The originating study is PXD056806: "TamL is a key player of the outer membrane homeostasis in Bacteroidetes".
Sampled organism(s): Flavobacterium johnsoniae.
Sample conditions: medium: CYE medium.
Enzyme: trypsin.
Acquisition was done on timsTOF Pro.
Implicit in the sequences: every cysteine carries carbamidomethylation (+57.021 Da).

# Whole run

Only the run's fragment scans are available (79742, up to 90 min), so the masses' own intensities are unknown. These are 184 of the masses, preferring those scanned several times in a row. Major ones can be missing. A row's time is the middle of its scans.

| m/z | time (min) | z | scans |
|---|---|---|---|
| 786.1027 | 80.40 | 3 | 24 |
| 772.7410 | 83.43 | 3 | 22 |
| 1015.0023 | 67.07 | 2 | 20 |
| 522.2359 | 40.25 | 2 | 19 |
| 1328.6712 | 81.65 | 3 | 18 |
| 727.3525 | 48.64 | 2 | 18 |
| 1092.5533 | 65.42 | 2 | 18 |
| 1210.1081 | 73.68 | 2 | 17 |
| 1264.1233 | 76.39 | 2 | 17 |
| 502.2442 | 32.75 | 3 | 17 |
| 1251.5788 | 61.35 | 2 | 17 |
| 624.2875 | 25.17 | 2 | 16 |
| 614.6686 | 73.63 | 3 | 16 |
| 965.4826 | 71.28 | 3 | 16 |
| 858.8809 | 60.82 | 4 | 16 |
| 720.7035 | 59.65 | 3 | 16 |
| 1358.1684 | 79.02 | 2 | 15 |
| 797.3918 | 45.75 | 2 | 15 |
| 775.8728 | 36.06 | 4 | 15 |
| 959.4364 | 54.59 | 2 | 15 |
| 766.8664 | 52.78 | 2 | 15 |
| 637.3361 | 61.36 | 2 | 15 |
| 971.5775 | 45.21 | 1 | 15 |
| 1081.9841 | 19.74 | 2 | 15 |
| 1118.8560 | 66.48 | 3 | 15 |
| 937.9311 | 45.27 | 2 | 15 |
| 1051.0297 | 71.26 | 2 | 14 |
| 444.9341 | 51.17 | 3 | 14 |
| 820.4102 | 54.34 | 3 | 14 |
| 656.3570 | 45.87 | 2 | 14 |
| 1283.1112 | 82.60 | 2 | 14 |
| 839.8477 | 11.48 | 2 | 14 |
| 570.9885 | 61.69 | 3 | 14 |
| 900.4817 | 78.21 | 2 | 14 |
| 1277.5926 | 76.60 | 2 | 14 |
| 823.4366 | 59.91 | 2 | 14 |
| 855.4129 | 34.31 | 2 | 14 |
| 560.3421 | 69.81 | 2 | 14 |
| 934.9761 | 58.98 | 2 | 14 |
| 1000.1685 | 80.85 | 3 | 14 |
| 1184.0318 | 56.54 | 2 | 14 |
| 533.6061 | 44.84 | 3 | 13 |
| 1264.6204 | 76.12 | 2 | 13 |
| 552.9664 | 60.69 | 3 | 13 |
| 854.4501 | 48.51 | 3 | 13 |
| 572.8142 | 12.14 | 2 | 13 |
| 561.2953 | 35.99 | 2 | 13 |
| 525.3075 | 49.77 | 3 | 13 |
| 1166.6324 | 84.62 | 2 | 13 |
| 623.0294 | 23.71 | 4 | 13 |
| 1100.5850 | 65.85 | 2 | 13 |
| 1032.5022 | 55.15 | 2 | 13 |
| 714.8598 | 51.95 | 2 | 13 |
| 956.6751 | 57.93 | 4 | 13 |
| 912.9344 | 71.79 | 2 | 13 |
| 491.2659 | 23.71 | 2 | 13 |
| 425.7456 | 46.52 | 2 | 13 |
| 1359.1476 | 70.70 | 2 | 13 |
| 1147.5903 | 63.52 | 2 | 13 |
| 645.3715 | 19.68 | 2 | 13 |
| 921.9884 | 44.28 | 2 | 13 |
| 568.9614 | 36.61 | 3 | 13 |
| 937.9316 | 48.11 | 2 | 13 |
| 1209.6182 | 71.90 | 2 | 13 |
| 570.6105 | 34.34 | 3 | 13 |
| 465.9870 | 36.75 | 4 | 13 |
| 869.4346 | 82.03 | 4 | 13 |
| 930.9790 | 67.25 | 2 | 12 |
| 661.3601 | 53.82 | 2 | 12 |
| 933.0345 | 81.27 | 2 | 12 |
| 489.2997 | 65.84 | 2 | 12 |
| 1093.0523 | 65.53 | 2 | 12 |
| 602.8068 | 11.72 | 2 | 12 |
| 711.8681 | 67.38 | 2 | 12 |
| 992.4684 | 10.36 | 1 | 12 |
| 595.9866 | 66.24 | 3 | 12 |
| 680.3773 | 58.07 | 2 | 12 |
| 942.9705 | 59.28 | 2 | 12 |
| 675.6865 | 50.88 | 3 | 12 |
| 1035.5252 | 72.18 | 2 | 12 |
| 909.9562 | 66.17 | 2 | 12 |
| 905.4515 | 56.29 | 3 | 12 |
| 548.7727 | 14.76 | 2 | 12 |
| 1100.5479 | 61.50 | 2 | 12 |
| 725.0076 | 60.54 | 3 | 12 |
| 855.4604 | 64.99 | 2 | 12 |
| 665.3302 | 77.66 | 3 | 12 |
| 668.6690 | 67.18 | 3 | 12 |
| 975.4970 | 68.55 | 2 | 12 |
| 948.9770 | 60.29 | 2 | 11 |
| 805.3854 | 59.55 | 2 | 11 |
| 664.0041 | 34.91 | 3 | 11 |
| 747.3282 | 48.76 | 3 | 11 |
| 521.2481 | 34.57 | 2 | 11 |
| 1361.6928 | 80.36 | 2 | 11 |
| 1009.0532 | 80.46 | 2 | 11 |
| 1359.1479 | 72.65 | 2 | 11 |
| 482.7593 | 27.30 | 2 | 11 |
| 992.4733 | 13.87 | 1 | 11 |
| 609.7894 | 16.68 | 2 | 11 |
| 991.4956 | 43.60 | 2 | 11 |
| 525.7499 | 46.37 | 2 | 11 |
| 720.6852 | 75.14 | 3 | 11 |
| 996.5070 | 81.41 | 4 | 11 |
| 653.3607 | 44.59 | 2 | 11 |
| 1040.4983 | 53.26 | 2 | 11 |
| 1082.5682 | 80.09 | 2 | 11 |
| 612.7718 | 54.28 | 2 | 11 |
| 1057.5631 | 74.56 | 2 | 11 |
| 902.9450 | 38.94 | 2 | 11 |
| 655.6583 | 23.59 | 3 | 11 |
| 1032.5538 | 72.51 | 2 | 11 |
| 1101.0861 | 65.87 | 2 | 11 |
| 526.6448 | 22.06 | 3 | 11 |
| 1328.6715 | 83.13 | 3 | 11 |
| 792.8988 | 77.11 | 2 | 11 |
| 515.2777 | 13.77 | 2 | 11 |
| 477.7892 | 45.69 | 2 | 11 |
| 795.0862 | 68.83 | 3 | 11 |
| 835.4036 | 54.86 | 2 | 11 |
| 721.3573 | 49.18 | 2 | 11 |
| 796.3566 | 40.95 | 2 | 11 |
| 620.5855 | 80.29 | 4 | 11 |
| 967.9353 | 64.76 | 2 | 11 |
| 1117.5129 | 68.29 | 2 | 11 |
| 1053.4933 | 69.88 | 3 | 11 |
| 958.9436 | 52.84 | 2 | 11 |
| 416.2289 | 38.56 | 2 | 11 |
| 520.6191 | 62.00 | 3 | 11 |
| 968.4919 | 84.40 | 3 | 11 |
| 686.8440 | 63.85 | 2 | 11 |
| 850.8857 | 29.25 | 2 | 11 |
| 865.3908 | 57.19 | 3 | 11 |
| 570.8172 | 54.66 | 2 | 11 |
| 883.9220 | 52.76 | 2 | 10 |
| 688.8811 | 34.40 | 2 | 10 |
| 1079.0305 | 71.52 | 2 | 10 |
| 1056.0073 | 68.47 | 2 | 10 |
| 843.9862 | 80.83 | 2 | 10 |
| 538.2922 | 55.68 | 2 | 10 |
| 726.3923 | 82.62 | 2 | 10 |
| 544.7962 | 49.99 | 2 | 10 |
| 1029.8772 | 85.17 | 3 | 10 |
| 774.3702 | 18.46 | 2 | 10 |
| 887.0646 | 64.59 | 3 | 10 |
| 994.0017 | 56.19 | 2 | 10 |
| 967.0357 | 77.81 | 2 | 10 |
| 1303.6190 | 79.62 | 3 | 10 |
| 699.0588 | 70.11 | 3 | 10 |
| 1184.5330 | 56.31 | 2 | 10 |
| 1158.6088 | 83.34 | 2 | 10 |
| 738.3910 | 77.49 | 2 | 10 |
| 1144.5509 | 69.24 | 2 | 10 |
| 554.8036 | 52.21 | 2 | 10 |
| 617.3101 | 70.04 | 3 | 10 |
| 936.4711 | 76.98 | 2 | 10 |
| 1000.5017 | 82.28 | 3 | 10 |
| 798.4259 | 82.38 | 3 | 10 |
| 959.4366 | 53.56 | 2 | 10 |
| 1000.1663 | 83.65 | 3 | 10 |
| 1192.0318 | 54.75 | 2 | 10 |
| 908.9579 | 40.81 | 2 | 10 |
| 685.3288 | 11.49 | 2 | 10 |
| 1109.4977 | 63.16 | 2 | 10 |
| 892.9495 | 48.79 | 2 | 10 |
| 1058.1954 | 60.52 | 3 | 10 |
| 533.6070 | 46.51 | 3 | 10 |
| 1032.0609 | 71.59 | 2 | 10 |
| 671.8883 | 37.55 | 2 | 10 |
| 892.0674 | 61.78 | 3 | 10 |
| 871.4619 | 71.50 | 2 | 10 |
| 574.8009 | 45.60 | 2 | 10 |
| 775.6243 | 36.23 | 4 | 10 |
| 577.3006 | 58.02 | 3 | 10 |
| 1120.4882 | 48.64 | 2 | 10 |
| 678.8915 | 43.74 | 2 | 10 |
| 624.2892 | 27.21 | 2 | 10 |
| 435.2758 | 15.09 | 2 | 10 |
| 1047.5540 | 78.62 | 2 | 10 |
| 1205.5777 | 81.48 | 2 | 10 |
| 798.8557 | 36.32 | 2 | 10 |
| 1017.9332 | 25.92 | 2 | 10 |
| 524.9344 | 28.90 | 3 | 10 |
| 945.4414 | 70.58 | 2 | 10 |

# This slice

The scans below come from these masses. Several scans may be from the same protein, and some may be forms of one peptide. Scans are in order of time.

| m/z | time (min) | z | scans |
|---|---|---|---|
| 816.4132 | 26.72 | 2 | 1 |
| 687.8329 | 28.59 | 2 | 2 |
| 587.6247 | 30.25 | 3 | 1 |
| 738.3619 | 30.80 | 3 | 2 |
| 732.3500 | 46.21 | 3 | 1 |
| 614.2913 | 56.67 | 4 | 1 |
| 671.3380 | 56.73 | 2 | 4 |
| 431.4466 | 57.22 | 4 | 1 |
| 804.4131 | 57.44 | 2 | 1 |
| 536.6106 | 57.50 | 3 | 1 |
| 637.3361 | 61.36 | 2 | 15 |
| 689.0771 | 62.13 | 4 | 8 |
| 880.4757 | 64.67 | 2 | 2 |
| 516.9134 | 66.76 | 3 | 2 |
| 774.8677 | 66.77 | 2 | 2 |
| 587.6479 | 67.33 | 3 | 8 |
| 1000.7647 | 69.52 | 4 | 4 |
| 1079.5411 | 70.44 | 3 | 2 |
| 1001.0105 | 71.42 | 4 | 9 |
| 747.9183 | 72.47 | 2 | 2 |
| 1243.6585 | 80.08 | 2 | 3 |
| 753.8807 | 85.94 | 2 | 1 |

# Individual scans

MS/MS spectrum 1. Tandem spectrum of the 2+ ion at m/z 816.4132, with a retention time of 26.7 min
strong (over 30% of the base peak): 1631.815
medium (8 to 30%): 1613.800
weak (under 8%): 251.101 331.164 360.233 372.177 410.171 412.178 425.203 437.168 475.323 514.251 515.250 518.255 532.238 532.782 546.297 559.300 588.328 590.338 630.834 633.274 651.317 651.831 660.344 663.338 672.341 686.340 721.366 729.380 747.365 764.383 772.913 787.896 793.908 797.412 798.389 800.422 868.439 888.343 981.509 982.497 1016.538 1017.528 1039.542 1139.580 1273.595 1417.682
Peptide candidates:
* TIDYGTIAHNADGKR | secure, 99%
Source protein: DUF1573 domain-containing protein (Fjoh_1722, A5FJ62)
Annotation:
ion	m/z
y3+	360.233
b5-H2O+	532.238
y10-H2O++	532.782
y5+	546.297
y12++	651.831
y6+	660.344
b7+	764.383
y7+	797.412
y8+	868.439
y9+	981.509
y11+	1139.580
y13+	1417.682
precursor+	1631.815

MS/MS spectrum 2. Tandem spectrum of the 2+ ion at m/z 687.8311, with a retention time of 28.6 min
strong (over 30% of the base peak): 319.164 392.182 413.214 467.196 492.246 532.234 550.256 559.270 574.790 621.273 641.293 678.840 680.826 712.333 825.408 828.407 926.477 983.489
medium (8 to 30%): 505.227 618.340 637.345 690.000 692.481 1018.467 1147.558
Peptide candidates:
* IDYGTIAHNADGK | probable, 90%
Source protein: DUF1573 domain-containing protein (Fjoh_1722, A5FJ62)
Annotation:
ion	m/z
y3+	319.164
b3+	392.182
y8++	413.214
y10++	492.246
b5-H2O+	532.234
b5+	550.256
y6+	641.293
precursor-H2O++	678.840
y7+	712.333
y8+	825.408
y9+	926.477
y10+	983.489

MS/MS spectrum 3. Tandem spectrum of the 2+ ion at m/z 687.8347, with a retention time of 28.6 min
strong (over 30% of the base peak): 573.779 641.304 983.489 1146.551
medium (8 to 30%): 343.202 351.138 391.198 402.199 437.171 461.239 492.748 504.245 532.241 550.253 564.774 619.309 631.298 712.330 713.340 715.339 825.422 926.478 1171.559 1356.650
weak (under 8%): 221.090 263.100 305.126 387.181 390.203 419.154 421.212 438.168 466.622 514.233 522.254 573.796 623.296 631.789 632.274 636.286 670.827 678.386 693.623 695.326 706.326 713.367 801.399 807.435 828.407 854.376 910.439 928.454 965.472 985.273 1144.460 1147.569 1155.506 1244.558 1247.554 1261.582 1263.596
Same precursor as scan 2 and at about the same time. Recurring here: that scan's b5+, y6+, y7+, y8+, y9+ and y10+.
Peptide candidates:
* IDYGTIAHNADGK | secure, 99%
Source protein: DUF1573 domain-containing protein (Fjoh_1722, A5FJ62)
Annotation:
ion	m/z
internal-GTIA	343.202
y4+	390.203
internal-DYGT	437.171
y5+	504.245
b5-H2O+	532.241
b5+	550.253
y11-H2O++	564.774
y11++	573.779
y6-H2O+	623.296
y12++	631.298
y6+	641.304
y7+	712.330
y8+	825.422
y9+	926.478
y10-H2O+	965.472
y10+	983.489
y11+	1146.551
b11+	1171.559
y12-NH3+	1244.558
y12+	1261.582

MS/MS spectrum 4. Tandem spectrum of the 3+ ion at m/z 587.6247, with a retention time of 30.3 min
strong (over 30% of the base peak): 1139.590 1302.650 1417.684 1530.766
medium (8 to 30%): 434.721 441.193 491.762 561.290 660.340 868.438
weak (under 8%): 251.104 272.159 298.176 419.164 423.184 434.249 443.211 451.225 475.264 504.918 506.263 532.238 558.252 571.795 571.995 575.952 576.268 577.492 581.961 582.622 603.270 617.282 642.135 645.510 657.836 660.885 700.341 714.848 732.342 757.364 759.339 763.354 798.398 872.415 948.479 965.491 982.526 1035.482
Against scan 1, this peptide measures about 129.04 Da heavier. Recurring here: that scan's y6+, y8+, y11+ and y13+.
Peptide candidates:
* ETIDYGTIAHNADGKR | probable, 90%
Source protein: DUF1573 domain-containing protein (Fjoh_1722, A5FJ62)
Annotation:
ion	m/z
internal-GTI	272.159
y8++	434.721
b4-H2O+	441.193
y4+	475.264
y11-H2O++	561.290
y6+	660.340
y13-H2O++	700.341
y14-NH3++	757.364
y8+	868.438
y11+	1139.590
y12+	1302.650
y13+	1417.684
y14+	1530.766

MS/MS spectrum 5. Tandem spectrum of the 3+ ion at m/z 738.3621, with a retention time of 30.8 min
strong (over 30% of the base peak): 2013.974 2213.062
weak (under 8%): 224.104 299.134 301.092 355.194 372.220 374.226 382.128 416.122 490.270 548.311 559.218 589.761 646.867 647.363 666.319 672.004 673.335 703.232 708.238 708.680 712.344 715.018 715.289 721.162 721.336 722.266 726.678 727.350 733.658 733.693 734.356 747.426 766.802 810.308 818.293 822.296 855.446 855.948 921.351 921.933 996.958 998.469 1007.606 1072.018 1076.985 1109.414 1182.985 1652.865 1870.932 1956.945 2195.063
Peptide candidates:
* AQGSCGCTVPTSPKEPIAPGAK | probable, 85%
Source protein: DUF1573 domain-containing protein (Fjoh_1722, A5FJ62)
Annotation:
ion	m/z
y4-NH3+	355.194
y4+	372.220
y13++	646.867
y13++ iso1	647.363
b7-H2O+	703.232
b8+	822.296
y17++	855.446
y17++ iso1	855.948
b9+	921.351
b20++	998.469
y10+	1007.606
y16+	1652.865
y19+	1956.945
y20+	2013.974
precursor+	2213.062

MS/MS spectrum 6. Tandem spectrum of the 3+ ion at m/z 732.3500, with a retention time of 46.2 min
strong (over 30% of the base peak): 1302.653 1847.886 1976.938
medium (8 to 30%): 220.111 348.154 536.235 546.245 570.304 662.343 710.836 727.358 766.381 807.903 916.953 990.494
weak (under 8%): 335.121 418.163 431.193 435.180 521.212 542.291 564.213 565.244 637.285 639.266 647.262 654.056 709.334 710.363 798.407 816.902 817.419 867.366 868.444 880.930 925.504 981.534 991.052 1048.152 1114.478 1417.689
Compared with scan 4, the neutral mass is about 434.18 Da heavier. The peaks in common include scan 4's y8+, y12+ and y13+.
Peptide candidates:
* AFESETIDYGTIAHNADGKR | probable, 90%
Source protein: DUF1573 domain-containing protein (Fjoh_1722, A5FJ62)
Annotation:
ion	m/z
b3+	348.154
b4+	435.180
y11++	570.304
b6-H2O+	647.262
y13++	709.334
y15-NH3++	807.903
y8+	868.444
y16++	880.930
y9+	981.534
y12+	1302.653
y13+	1417.689
y17+	1847.886
y18+	1976.938

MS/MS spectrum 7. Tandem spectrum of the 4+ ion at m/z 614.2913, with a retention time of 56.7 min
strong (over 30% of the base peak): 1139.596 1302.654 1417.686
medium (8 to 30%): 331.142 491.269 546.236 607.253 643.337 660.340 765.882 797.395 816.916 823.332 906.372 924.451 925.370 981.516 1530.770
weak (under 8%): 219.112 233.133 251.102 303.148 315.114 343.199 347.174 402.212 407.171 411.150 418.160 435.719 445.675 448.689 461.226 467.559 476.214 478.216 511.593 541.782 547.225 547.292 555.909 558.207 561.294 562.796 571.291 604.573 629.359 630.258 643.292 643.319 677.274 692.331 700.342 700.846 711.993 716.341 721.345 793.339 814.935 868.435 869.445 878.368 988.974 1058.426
Against scan 6, this peptide measures about 259.11 Da heavier. The peaks in common include that scan's y8+, y9+, y12+ and y13+. Shifted by that mass: scan 6's b3+ to 607.253 (b6+ here).
Peptide candidates:
* AGMAFESETIDYGTIAHNADGKR | secure, 99%
Source protein: DUF1573 domain-containing protein (Fjoh_1722, A5FJ62)
Annotation:
ion	m/z
internal-AF	219.112
a4+	303.148
b4+	331.142
internal-GTIA	343.199
internal-GMAF	407.171
b5+	478.216
y9++	491.269
y10++	541.782
y11-H2O++	561.294
b6+	607.253
y6-NH3+	643.319
y6+	660.340
y13-H2O++	700.342
y13-H2O++ iso1	700.846
y14++	765.882
y7+	797.395
b8+	823.332
y8+	868.435
b9-H2O+	906.372
y17++	924.451
y9+	981.516
y18++	988.974
y11+	1139.596
y12+	1302.654
y13+	1417.686
y14+	1530.770

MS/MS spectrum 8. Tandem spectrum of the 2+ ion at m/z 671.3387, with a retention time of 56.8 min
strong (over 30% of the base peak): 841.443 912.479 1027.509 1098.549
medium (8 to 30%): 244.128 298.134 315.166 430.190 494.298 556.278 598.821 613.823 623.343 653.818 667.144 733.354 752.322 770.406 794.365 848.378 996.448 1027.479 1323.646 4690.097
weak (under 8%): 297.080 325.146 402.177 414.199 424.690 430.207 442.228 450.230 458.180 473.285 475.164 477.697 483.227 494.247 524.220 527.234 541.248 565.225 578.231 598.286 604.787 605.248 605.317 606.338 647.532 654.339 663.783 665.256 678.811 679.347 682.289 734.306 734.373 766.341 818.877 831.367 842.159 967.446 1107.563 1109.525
Peptide candidates:
* DKADAAFEFISK | secure, 99%
Source protein: Xylose isomerase (xylA, A5FID3)
Annotation:
ion	m/z
b2+	244.128
b3-NH3+	298.134
b3+	315.166
b8++	424.690
b4+	430.190
b5-H2O+	483.227
y4+	494.298
b11++	598.286
y11-NH3++	605.317
y11++	613.823
y5+	623.343
y6+	770.406
y7+	841.443
b8+	848.378
y8+	912.479
y9+	1027.509
y10+	1098.549

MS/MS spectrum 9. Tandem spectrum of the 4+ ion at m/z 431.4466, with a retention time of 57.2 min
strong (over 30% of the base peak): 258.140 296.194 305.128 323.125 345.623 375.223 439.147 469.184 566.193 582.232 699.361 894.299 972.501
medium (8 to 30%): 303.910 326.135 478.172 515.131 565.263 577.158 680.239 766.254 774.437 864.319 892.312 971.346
Peptide candidates: no peptide assigned

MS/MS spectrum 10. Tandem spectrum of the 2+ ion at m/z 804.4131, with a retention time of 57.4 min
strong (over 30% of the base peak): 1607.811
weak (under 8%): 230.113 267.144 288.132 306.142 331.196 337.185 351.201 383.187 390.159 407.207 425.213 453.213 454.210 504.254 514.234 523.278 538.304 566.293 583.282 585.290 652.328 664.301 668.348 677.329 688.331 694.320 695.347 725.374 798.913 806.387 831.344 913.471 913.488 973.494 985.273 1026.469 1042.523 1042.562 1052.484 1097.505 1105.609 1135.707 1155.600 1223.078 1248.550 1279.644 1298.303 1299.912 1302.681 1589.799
Peptide candidates:
* GTFFIEPKPMEPSK | secure, 99%
Source protein: Xylose isomerase (xylA, A5FID3)
Annotation:
ion	m/z
b3-H2O+	288.132
b3+	306.142
y3+	331.196
b4+	453.213
a5+	538.304
b5+	566.293
b6-H2O+	677.329
y6+	688.331
b6+	695.347
y12++	725.374
y8+	913.488
y9+	1042.523
y10+	1155.600
y11+	1302.681
precursor+	1607.811

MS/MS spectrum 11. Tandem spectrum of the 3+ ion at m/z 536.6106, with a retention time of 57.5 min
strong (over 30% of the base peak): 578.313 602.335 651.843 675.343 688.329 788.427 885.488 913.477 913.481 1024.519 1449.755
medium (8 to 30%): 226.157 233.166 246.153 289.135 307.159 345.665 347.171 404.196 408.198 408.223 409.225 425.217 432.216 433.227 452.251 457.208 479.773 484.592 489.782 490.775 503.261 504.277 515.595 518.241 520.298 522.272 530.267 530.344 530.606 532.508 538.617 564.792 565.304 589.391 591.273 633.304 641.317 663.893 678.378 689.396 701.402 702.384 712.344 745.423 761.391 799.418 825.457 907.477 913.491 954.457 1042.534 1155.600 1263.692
The same neutral mass as scan 10, in a different charge state and at about the same time. Shared peaks include that scan's y6+, y8+, y9+ and y10+.
Peptide candidates:
* GTFFIEPKPMEPSK | secure, 99%
Source protein: Xylose isomerase (xylA, A5FID3)
Annotation:
ion	m/z
internal-EPKP	452.251
precursor-H2O+++	530.606
y10++	578.313
y5+	591.273
y11++	651.843
y6+	688.329
y8+	913.481
y9-H2O+	1024.519
y9+	1042.534
y10+	1155.600
y12+	1449.755

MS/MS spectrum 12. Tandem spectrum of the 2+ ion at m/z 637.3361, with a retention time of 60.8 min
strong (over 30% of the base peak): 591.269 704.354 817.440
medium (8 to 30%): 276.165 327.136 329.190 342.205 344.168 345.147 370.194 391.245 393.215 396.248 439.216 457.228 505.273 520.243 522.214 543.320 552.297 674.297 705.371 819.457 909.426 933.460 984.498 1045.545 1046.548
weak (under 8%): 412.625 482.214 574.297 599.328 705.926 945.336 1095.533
Peptide candidates:
* EVDLILAEDTR | secure, 99%
Source protein: Ribosomal RNA small subunit methyltransferase I (rsmI, A0A1M5TFI6)
Annotation:
ion	m/z
y2+	276.165
y6-NH3++	344.168
b4-H2O+	439.216
b4+	457.228
b5-H2O+	552.297
y5+	591.269
y6+	704.354
y7+	817.440
y9+	1045.545
y9+ iso1	1046.548

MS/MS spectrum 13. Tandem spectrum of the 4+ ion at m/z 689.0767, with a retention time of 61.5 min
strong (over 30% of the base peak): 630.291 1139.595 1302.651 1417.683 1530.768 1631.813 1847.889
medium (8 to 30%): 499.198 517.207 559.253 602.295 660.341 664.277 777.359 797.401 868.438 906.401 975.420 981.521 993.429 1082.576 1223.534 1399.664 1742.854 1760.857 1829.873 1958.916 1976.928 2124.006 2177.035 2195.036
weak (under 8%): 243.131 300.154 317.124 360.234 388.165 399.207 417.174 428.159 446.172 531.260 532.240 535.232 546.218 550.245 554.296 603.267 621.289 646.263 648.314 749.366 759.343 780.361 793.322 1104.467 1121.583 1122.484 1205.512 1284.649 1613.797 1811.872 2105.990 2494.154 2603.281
Compared with scan 7, the neutral mass is about 299.14 Da heavier. The peaks in common include scan 7's y6+, y7+, y8+, y9+, y11+, y12+, y13+ and y14+. Shifted by that mass: that scan's b4+ to 630.291 (b7+ here), b5+ to 777.359 (b8+ here), b6+ to 906.401 (b9+ here), b8+ to 1122.484 (b11+ here).
Peptide candidates:
* IEGAGMAFESETIDYGTIAHNADGKR | secure, 99%
Source protein: DUF1573 domain-containing protein (Fjoh_1722, A5FJ62)
Annotation:
ion	m/z
b2+	243.131
b3+	300.154
y3+	360.234
y7++	399.207
a6+	531.260
b6+	559.253
a7+	602.295
b7+	630.291
y6+	660.341
a8+	749.366
b8-H2O+	759.343
b8+	777.359
y7+	797.401
y8+	868.438
b9+	906.401
b10-H2O+	975.420
y9+	981.521
b10+	993.429
y10+	1082.576
b11-H2O+	1104.467
y11-H2O+	1121.583
b11+	1122.484
y11+	1139.595
b12-H2O+	1205.512
b12+	1223.534
y12-H2O+	1284.649
y12+	1302.651
y13-H2O+	1399.664
y13+	1417.683
y14+	1530.768
y15-H2O+	1613.797
y15+	1631.813
y16-H2O+	1742.854
y16+	1760.857
y17-H2O+	1829.873
y17+	1847.889
y18-H2O+	1958.916
y18+	1976.928
y19-H2O+	2105.990
y19+	2124.006
y20-H2O+	2177.035
y20+	2195.036

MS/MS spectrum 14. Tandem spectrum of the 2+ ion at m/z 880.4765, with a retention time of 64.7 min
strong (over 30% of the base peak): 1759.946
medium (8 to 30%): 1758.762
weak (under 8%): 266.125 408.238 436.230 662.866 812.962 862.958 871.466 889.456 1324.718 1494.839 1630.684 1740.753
Peptide candidates:
* HQGLPQEVLNENLLR | uncertain, 60%
Source protein: Alpha-S1-casein (CSN1S1, P02662, Bos taurus), a common contaminant, if the peptide is right
Annotation:
ion	m/z
b2+	266.125
a4+	408.238
b4+	436.230
y11++	662.866
precursor-H2O++	871.466
b8+	889.456
y11+	1324.718
y13+	1494.839
precursor+	1759.946

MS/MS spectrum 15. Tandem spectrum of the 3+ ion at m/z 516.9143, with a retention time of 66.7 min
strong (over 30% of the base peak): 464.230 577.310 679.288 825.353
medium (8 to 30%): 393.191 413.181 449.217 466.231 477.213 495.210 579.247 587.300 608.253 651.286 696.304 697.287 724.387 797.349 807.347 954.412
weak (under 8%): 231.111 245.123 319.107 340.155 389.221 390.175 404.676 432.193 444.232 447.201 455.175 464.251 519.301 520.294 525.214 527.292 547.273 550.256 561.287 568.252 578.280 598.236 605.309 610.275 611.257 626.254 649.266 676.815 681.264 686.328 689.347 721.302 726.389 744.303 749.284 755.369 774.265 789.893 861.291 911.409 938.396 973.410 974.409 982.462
Peptide candidates:
* ELDHMAQFLAMSR | secure, 99%
Source protein: Xylose isomerase (xylA, A5FID3)
Annotation:
ion	m/z
y2-NH3+	245.123
b3-H2O+	340.155
y3+	393.191
b7++	413.181
y4-NH3+	447.201
y4+	464.230
b4-H2O+	477.213
b4+	495.210
y5+	577.310
b5-H2O+	608.253
b5+	626.254
b6-H2O+	679.288
b6+	697.287
y6+	724.387
b7-H2O+	807.347
b7+	825.353
b8-H2O+	954.412

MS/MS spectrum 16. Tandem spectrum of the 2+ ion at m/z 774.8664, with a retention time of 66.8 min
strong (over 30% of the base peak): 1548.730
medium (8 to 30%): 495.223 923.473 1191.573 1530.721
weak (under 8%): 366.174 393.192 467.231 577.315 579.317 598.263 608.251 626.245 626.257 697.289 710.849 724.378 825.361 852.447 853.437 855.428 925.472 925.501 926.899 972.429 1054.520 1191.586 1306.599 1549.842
The same neutral mass as scan 15, at another charge and at about the same time. Recurring here: that scan's b4+, b5+, b6+, b7+, y3+, y5+ and y6+.
Peptide candidates:
* ELDHMAQFLAMSR | secure, 99%
Source protein: Xylose isomerase (xylA, A5FID3)
Annotation:
ion	m/z
y3+	393.192
b4+	495.223
y5+	577.315
a5+	598.263
b5-H2O+	608.251
b5+	626.257
b6+	697.289
y6+	724.378
b7+	825.361
y7+	852.447
y8+	923.473
b8+	972.429
y9+	1054.520
y10+	1191.573
y11+	1306.599
precursor+	1548.730

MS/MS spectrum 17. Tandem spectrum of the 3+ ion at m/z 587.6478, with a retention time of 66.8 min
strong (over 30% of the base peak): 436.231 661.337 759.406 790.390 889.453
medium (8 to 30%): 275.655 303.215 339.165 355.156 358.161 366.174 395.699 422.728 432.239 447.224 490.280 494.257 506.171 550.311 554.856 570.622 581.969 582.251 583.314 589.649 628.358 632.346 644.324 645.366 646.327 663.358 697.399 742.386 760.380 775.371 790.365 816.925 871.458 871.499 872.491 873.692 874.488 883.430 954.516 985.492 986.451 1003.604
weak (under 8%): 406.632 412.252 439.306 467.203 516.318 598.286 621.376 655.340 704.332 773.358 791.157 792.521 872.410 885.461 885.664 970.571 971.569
Peptide candidates:
* HQGLPQEVLNEN[+0.9840]LLR | probable, 95%
Source protein: Alpha-S1-casein (CSN1S1, P02662, Bos taurus), a common contaminant
Annotation:
ion	m/z
internal-EN[+0.9840]L	358.161
b7++	395.699
b4+	436.231
y4+	516.318
precursor-NH3+++	581.969
b6-NH3+	644.324
y5+	645.366
b6+	661.337
y11++	663.358
y6-NH3+	742.386
y6+	759.406
b7-NH3+	773.358
b7+	790.390
b8-H2O+	871.458
b8-NH3+	872.410
y7+	872.491
b8+	889.453
y8-NH3+	954.516
y8+	971.569
b9-NH3+	985.492

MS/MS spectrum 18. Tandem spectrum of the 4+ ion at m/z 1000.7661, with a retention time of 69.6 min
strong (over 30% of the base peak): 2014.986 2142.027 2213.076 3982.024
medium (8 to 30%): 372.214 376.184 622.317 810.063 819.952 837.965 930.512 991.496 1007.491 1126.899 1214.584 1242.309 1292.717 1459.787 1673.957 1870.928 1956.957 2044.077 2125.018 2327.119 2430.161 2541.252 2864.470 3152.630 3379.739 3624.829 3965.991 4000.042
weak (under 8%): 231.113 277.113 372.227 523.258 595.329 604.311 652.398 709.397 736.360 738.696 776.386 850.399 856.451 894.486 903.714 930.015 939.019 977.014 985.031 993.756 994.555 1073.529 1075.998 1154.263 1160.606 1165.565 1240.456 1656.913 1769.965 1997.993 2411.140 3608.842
Peptide candidates:
* EFVFVNNGTKPLIITNAQGSCGCTVPTSPKEPIAPGAK | probable, 90%
Source protein: DUF1573 domain-containing protein (Fjoh_1722, A5FJ62)
Annotation:
ion	m/z
b2+	277.113
y4+	372.227
b3+	376.184
b4+	523.258
b5-H2O+	604.311
b5+	622.317
internal-PLIITN	652.398
b6+	736.360
y23+++	776.386
y24+++	810.063
b7+	850.399
b16++	894.486
b17++	930.015
b18-H2O++	985.031
y20++	1007.491
b30+++	1073.529
y33+++	1126.899
b22-H2O++	1165.565
y24++	1214.584
y13+	1292.717
b13+	1459.787
b15-NH3+	1656.913
b15+	1673.957
b16-H2O+	1769.965
y19+	1956.957
b19+	2044.077
y21-NH3+	2125.018
y21+	2142.027
y22+	2213.076
y23+	2327.119
y24-NH3+	2411.140
y25+	2541.252
y28+	2864.470
y35+	3624.829
precursor+	4000.042

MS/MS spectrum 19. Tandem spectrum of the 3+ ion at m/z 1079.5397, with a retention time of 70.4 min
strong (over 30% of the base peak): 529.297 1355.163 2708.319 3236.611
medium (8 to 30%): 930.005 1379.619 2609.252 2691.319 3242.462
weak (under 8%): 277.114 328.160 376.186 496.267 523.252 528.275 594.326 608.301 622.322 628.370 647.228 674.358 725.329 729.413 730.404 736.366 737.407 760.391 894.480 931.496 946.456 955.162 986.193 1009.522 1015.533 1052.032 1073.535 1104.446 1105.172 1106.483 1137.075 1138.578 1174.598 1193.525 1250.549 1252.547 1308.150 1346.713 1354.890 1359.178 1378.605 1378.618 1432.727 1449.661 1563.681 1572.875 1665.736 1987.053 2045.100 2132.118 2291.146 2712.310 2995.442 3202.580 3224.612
Relative to scan 18, the neutral mass is about 763.44 Da lighter. The peaks in common include scan 18's b2+, b3+, b4+, b5+, b6+, b16++ and b17++. Shifted by that mass: scan 18's y19+ to 1193.525 (y11+ here), y21+ to 1378.605 (y13+ here), y22+ to 1449.661 (y14+ here), y23+ to 1563.681 (y15+ here).
Peptide candidates:
* EFVFVNNGTKPLIITNAQGSCGCTVPTSPK | secure, 98%
Source protein: DUF1573 domain-containing protein (Fjoh_1722, A5FJ62)
Annotation:
ion	m/z
b2+	277.114
internal-VNN	328.160
b3+	376.186
b4+	523.252
y5+	529.297
a5+	594.326
b11-H2O++	608.301
b5+	622.322
y6+	628.370
y14++	725.329
y7+	729.413
b13++	730.404
b6+	736.366
b16++	894.480
b17++	930.005
y9+	946.456
precursor-H2O+++	1073.535
y10+	1106.483
b21-H2O++	1137.075
b22++	1174.598
y11+	1193.525
y12+	1250.549
y25++	1308.150
b12+	1346.713
y13+	1378.605
y14+	1449.661
y15+	1563.681
b14+	1572.875
b18+	1987.053
b21+	2291.146
b24+	2609.252
b25-NH3+	2691.319
b25+	2708.319
precursor+	3236.611

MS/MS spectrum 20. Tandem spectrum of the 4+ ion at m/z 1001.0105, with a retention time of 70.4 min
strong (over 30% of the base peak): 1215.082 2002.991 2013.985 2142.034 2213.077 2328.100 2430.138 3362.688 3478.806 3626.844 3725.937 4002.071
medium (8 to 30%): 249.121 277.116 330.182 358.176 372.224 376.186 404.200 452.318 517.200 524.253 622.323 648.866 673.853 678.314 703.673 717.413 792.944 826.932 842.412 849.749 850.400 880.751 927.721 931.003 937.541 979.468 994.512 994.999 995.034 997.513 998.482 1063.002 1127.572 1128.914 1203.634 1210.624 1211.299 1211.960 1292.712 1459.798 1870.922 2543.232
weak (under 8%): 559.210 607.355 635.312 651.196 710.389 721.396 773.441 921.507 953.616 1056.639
Compared with scan 18, this peptide measures about 0.98 Da heavier. Recurring here: scan 18's b3+, b5+, b7+, b13+, y4+, y13+, y21+ and y22+. Shifted by that mass, divided by the ion's charge: that scan's y23+ to 2328.100, y24++ to 1215.082.
Peptide candidates:
* EFVFVNNGTKPLIITN[+0.9840]AQGSCGCTVPTSPKEPIAPGAK | favoured, 65%
* EFVFVNNGTKPLIITNAQ[+0.9840]GSCGCTVPTSPKEPIAPGAK | outside chance, 15%
Source protein: DUF1573 domain-containing protein (Fjoh_1722, A5FJ62), if the peptide is right
Annotation, taking the likeliest candidate:
ion	m/z
a2+	249.121
b2+	277.116
b3-H2O+	358.176
y4+	372.224
b3+	376.186
b5+	622.323
b12++	673.853
b13-H2O++	721.396
y16++	826.932
b7+	850.400
b17-H2O++	921.507
b18++	994.512
y20-H2O++	998.482
y21-NH3++	1063.002
b34+++	1210.624
y24++	1215.082
y13+	1292.712
b13+	1459.798
y20+	2013.985
y21+	2142.034
y22+	2213.077
y23+	2328.100
y33-NH3+	3362.688
y34+	3478.806

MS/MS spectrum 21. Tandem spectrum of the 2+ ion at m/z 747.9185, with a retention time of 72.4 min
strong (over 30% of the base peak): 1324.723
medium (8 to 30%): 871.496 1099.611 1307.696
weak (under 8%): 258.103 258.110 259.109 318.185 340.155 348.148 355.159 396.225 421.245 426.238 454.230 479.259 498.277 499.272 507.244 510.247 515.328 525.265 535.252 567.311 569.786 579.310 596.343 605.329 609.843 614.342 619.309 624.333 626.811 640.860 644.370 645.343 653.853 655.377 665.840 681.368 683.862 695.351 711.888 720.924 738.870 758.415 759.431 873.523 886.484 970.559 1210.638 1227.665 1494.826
Peptide candidates:
* GLPQEVLNENLLR | secure, 99%
Source protein: Alpha-S1-casein (CSN1S1, P02662, Bos taurus), a common contaminant
Annotation:
ion	m/z
internal-PQE	355.159
b4+	396.225
internal-PQEV	454.230
y4+	515.328
b5+	525.265
internal-PQEVL	567.311
a6+	596.343
y10-H2O++	605.329
y10++	614.342
b6+	624.333
y5+	644.370
y11-H2O++	653.853
y6+	758.415
y7+	871.496
y8+	970.559
y9+	1099.611
y10-NH3+	1210.638
y10+	1227.665
y11-NH3+	1307.696
y11+	1324.723
precursor+	1494.826

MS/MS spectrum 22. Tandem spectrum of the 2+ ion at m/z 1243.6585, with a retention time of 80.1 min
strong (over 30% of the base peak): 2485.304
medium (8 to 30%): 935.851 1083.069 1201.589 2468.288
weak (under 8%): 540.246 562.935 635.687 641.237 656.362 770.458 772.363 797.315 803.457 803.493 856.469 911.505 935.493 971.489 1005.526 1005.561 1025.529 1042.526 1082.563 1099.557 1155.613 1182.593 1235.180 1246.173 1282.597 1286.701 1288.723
Peptide candidates:
* AGETIALISDAGTPAISDPGFLLTR | probable, 90%
Source protein: Ribosomal RNA small subunit methyltransferase I (rsmI, A0A1M5TFI6)
Annotation:
ion	m/z
b7+	656.362
y7+	803.493
b9+	856.469
b10+	971.489
y9+	1005.526
b11+	1042.526
b12+	1099.557
b13-H2O+	1182.593
y12+	1286.701

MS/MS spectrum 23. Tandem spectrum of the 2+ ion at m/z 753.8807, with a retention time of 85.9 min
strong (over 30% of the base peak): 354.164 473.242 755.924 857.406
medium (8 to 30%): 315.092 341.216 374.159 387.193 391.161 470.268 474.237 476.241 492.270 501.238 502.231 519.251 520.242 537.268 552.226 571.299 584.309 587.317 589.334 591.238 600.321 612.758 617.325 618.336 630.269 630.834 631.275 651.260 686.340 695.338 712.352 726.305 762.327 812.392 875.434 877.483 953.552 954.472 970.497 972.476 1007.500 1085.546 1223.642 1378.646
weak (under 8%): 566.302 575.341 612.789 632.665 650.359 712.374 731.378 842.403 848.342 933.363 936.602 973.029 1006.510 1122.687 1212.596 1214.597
Peptide candidates:
* [-17.0265]-QELFENIINQYI | secure, 99%
Source protein: Xylose isomerase (xylA, A5FID3)
Annotation:
ion	m/z
b3+	354.164
internal-FEN	391.161
a4+	473.242
b4+	501.238
internal-ELFE	519.251
y4-NH3+	520.242
y4+	537.268
b5+	630.269
y5+	650.359
b6-H2O+	726.305
b7+	857.406
y7+	877.483
b8+	970.497
y8+	1006.510
b10+	1212.596

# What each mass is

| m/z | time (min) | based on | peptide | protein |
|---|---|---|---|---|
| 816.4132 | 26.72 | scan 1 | TIDYGTIAHNADGKR | DUF1573 domain-containing protein (A5FJ62) |
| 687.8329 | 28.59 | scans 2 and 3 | IDYGTIAHNADGK | DUF1573 domain-containing protein (A5FJ62) |
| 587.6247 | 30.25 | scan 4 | ETIDYGTIAHNADGKR | DUF1573 domain-containing protein (A5FJ62) |
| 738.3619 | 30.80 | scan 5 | AQGSCGCTVPTSPKEPIAPGAK | DUF1573 domain-containing protein (A5FJ62) |
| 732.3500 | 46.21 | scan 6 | AFESETIDYGTIAHNADGKR | DUF1573 domain-containing protein (A5FJ62) |
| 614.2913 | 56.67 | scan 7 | AGMAFESETIDYGTIAHNADGKR | DUF1573 domain-containing protein (A5FJ62) |
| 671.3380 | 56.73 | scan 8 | DKADAAFEFISK | xylA |
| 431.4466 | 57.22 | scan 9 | unknown | - |
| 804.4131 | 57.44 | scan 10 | GTFFIEPKPMEPSK | xylA |
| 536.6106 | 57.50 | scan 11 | GTFFIEPKPMEPSK | xylA |
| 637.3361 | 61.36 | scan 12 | EVDLILAEDTR | rsmI |
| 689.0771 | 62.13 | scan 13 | IEGAGMAFESETIDYGTIAHNADGKR | DUF1573 domain-containing protein (A5FJ62) |
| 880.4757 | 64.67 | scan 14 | HQGLPQEVLNENLLR (uncertain) | CSN1S1 of Bos taurus, a contaminant, if the peptide is right |
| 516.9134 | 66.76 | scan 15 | ELDHMAQFLAMSR | xylA |
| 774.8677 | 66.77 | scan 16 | ELDHMAQFLAMSR | xylA |
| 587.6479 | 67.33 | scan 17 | HQGLPQEVLNEN[+0.9840]LLR | CSN1S1 of Bos taurus, a contaminant |
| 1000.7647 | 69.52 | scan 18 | EFVFVNNGTKPLIITNAQGSCGCTVPTSPKEPIAPGAK | DUF1573 domain-containing protein (A5FJ62) |
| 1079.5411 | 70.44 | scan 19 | EFVFVNNGTKPLIITNAQGSCGCTVPTSPK | DUF1573 domain-containing protein (A5FJ62) |
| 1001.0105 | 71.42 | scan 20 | EFVFVNNGTKPLIITN[+0.9840]AQGSCGCTVPTSPKEPIAPGAK (uncertain) | DUF1573 domain-containing protein (A5FJ62), if the peptide is right |
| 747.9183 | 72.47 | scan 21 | GLPQEVLNENLLR | CSN1S1 of Bos taurus, a contaminant |
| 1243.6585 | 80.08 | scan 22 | AGETIALISDAGTPAISDPGFLLTR | rsmI |
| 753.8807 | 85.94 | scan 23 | [-17.0265]-QELFENIINQYI | xylA |

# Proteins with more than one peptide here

- Scans 1, 2, 3, 4, 5, 6, 7, 13, 18 and 19: 9 peptides of DUF1573 domain-containing protein (Fjoh_1722, A5FJ62). These scans cover residues 36-99 of its 145 residues. Scan 20 may belong here too.
- Scans 8, 10, 11, 15, 16 and 23: 4 peptides of Xylose isomerase (xylA, A5FID3). These scans cover residues 86-97, 210-222, 232-245 and 430-441 of its 441 residues.
- Scans 12 and 22: 2 peptides of Ribosomal RNA small subunit methyltransferase I (rsmI, A0A1M5TFI6). These scans cover residues 27-37 and 73-97 of its 239 residues.
- Scans 17 and 21: 2 peptides of Alpha-S1-casein (CSN1S1, P02662, Bos taurus), a common contaminant. These scans cover residues 23-37 of its 214 residues. Scan 14 may belong here too.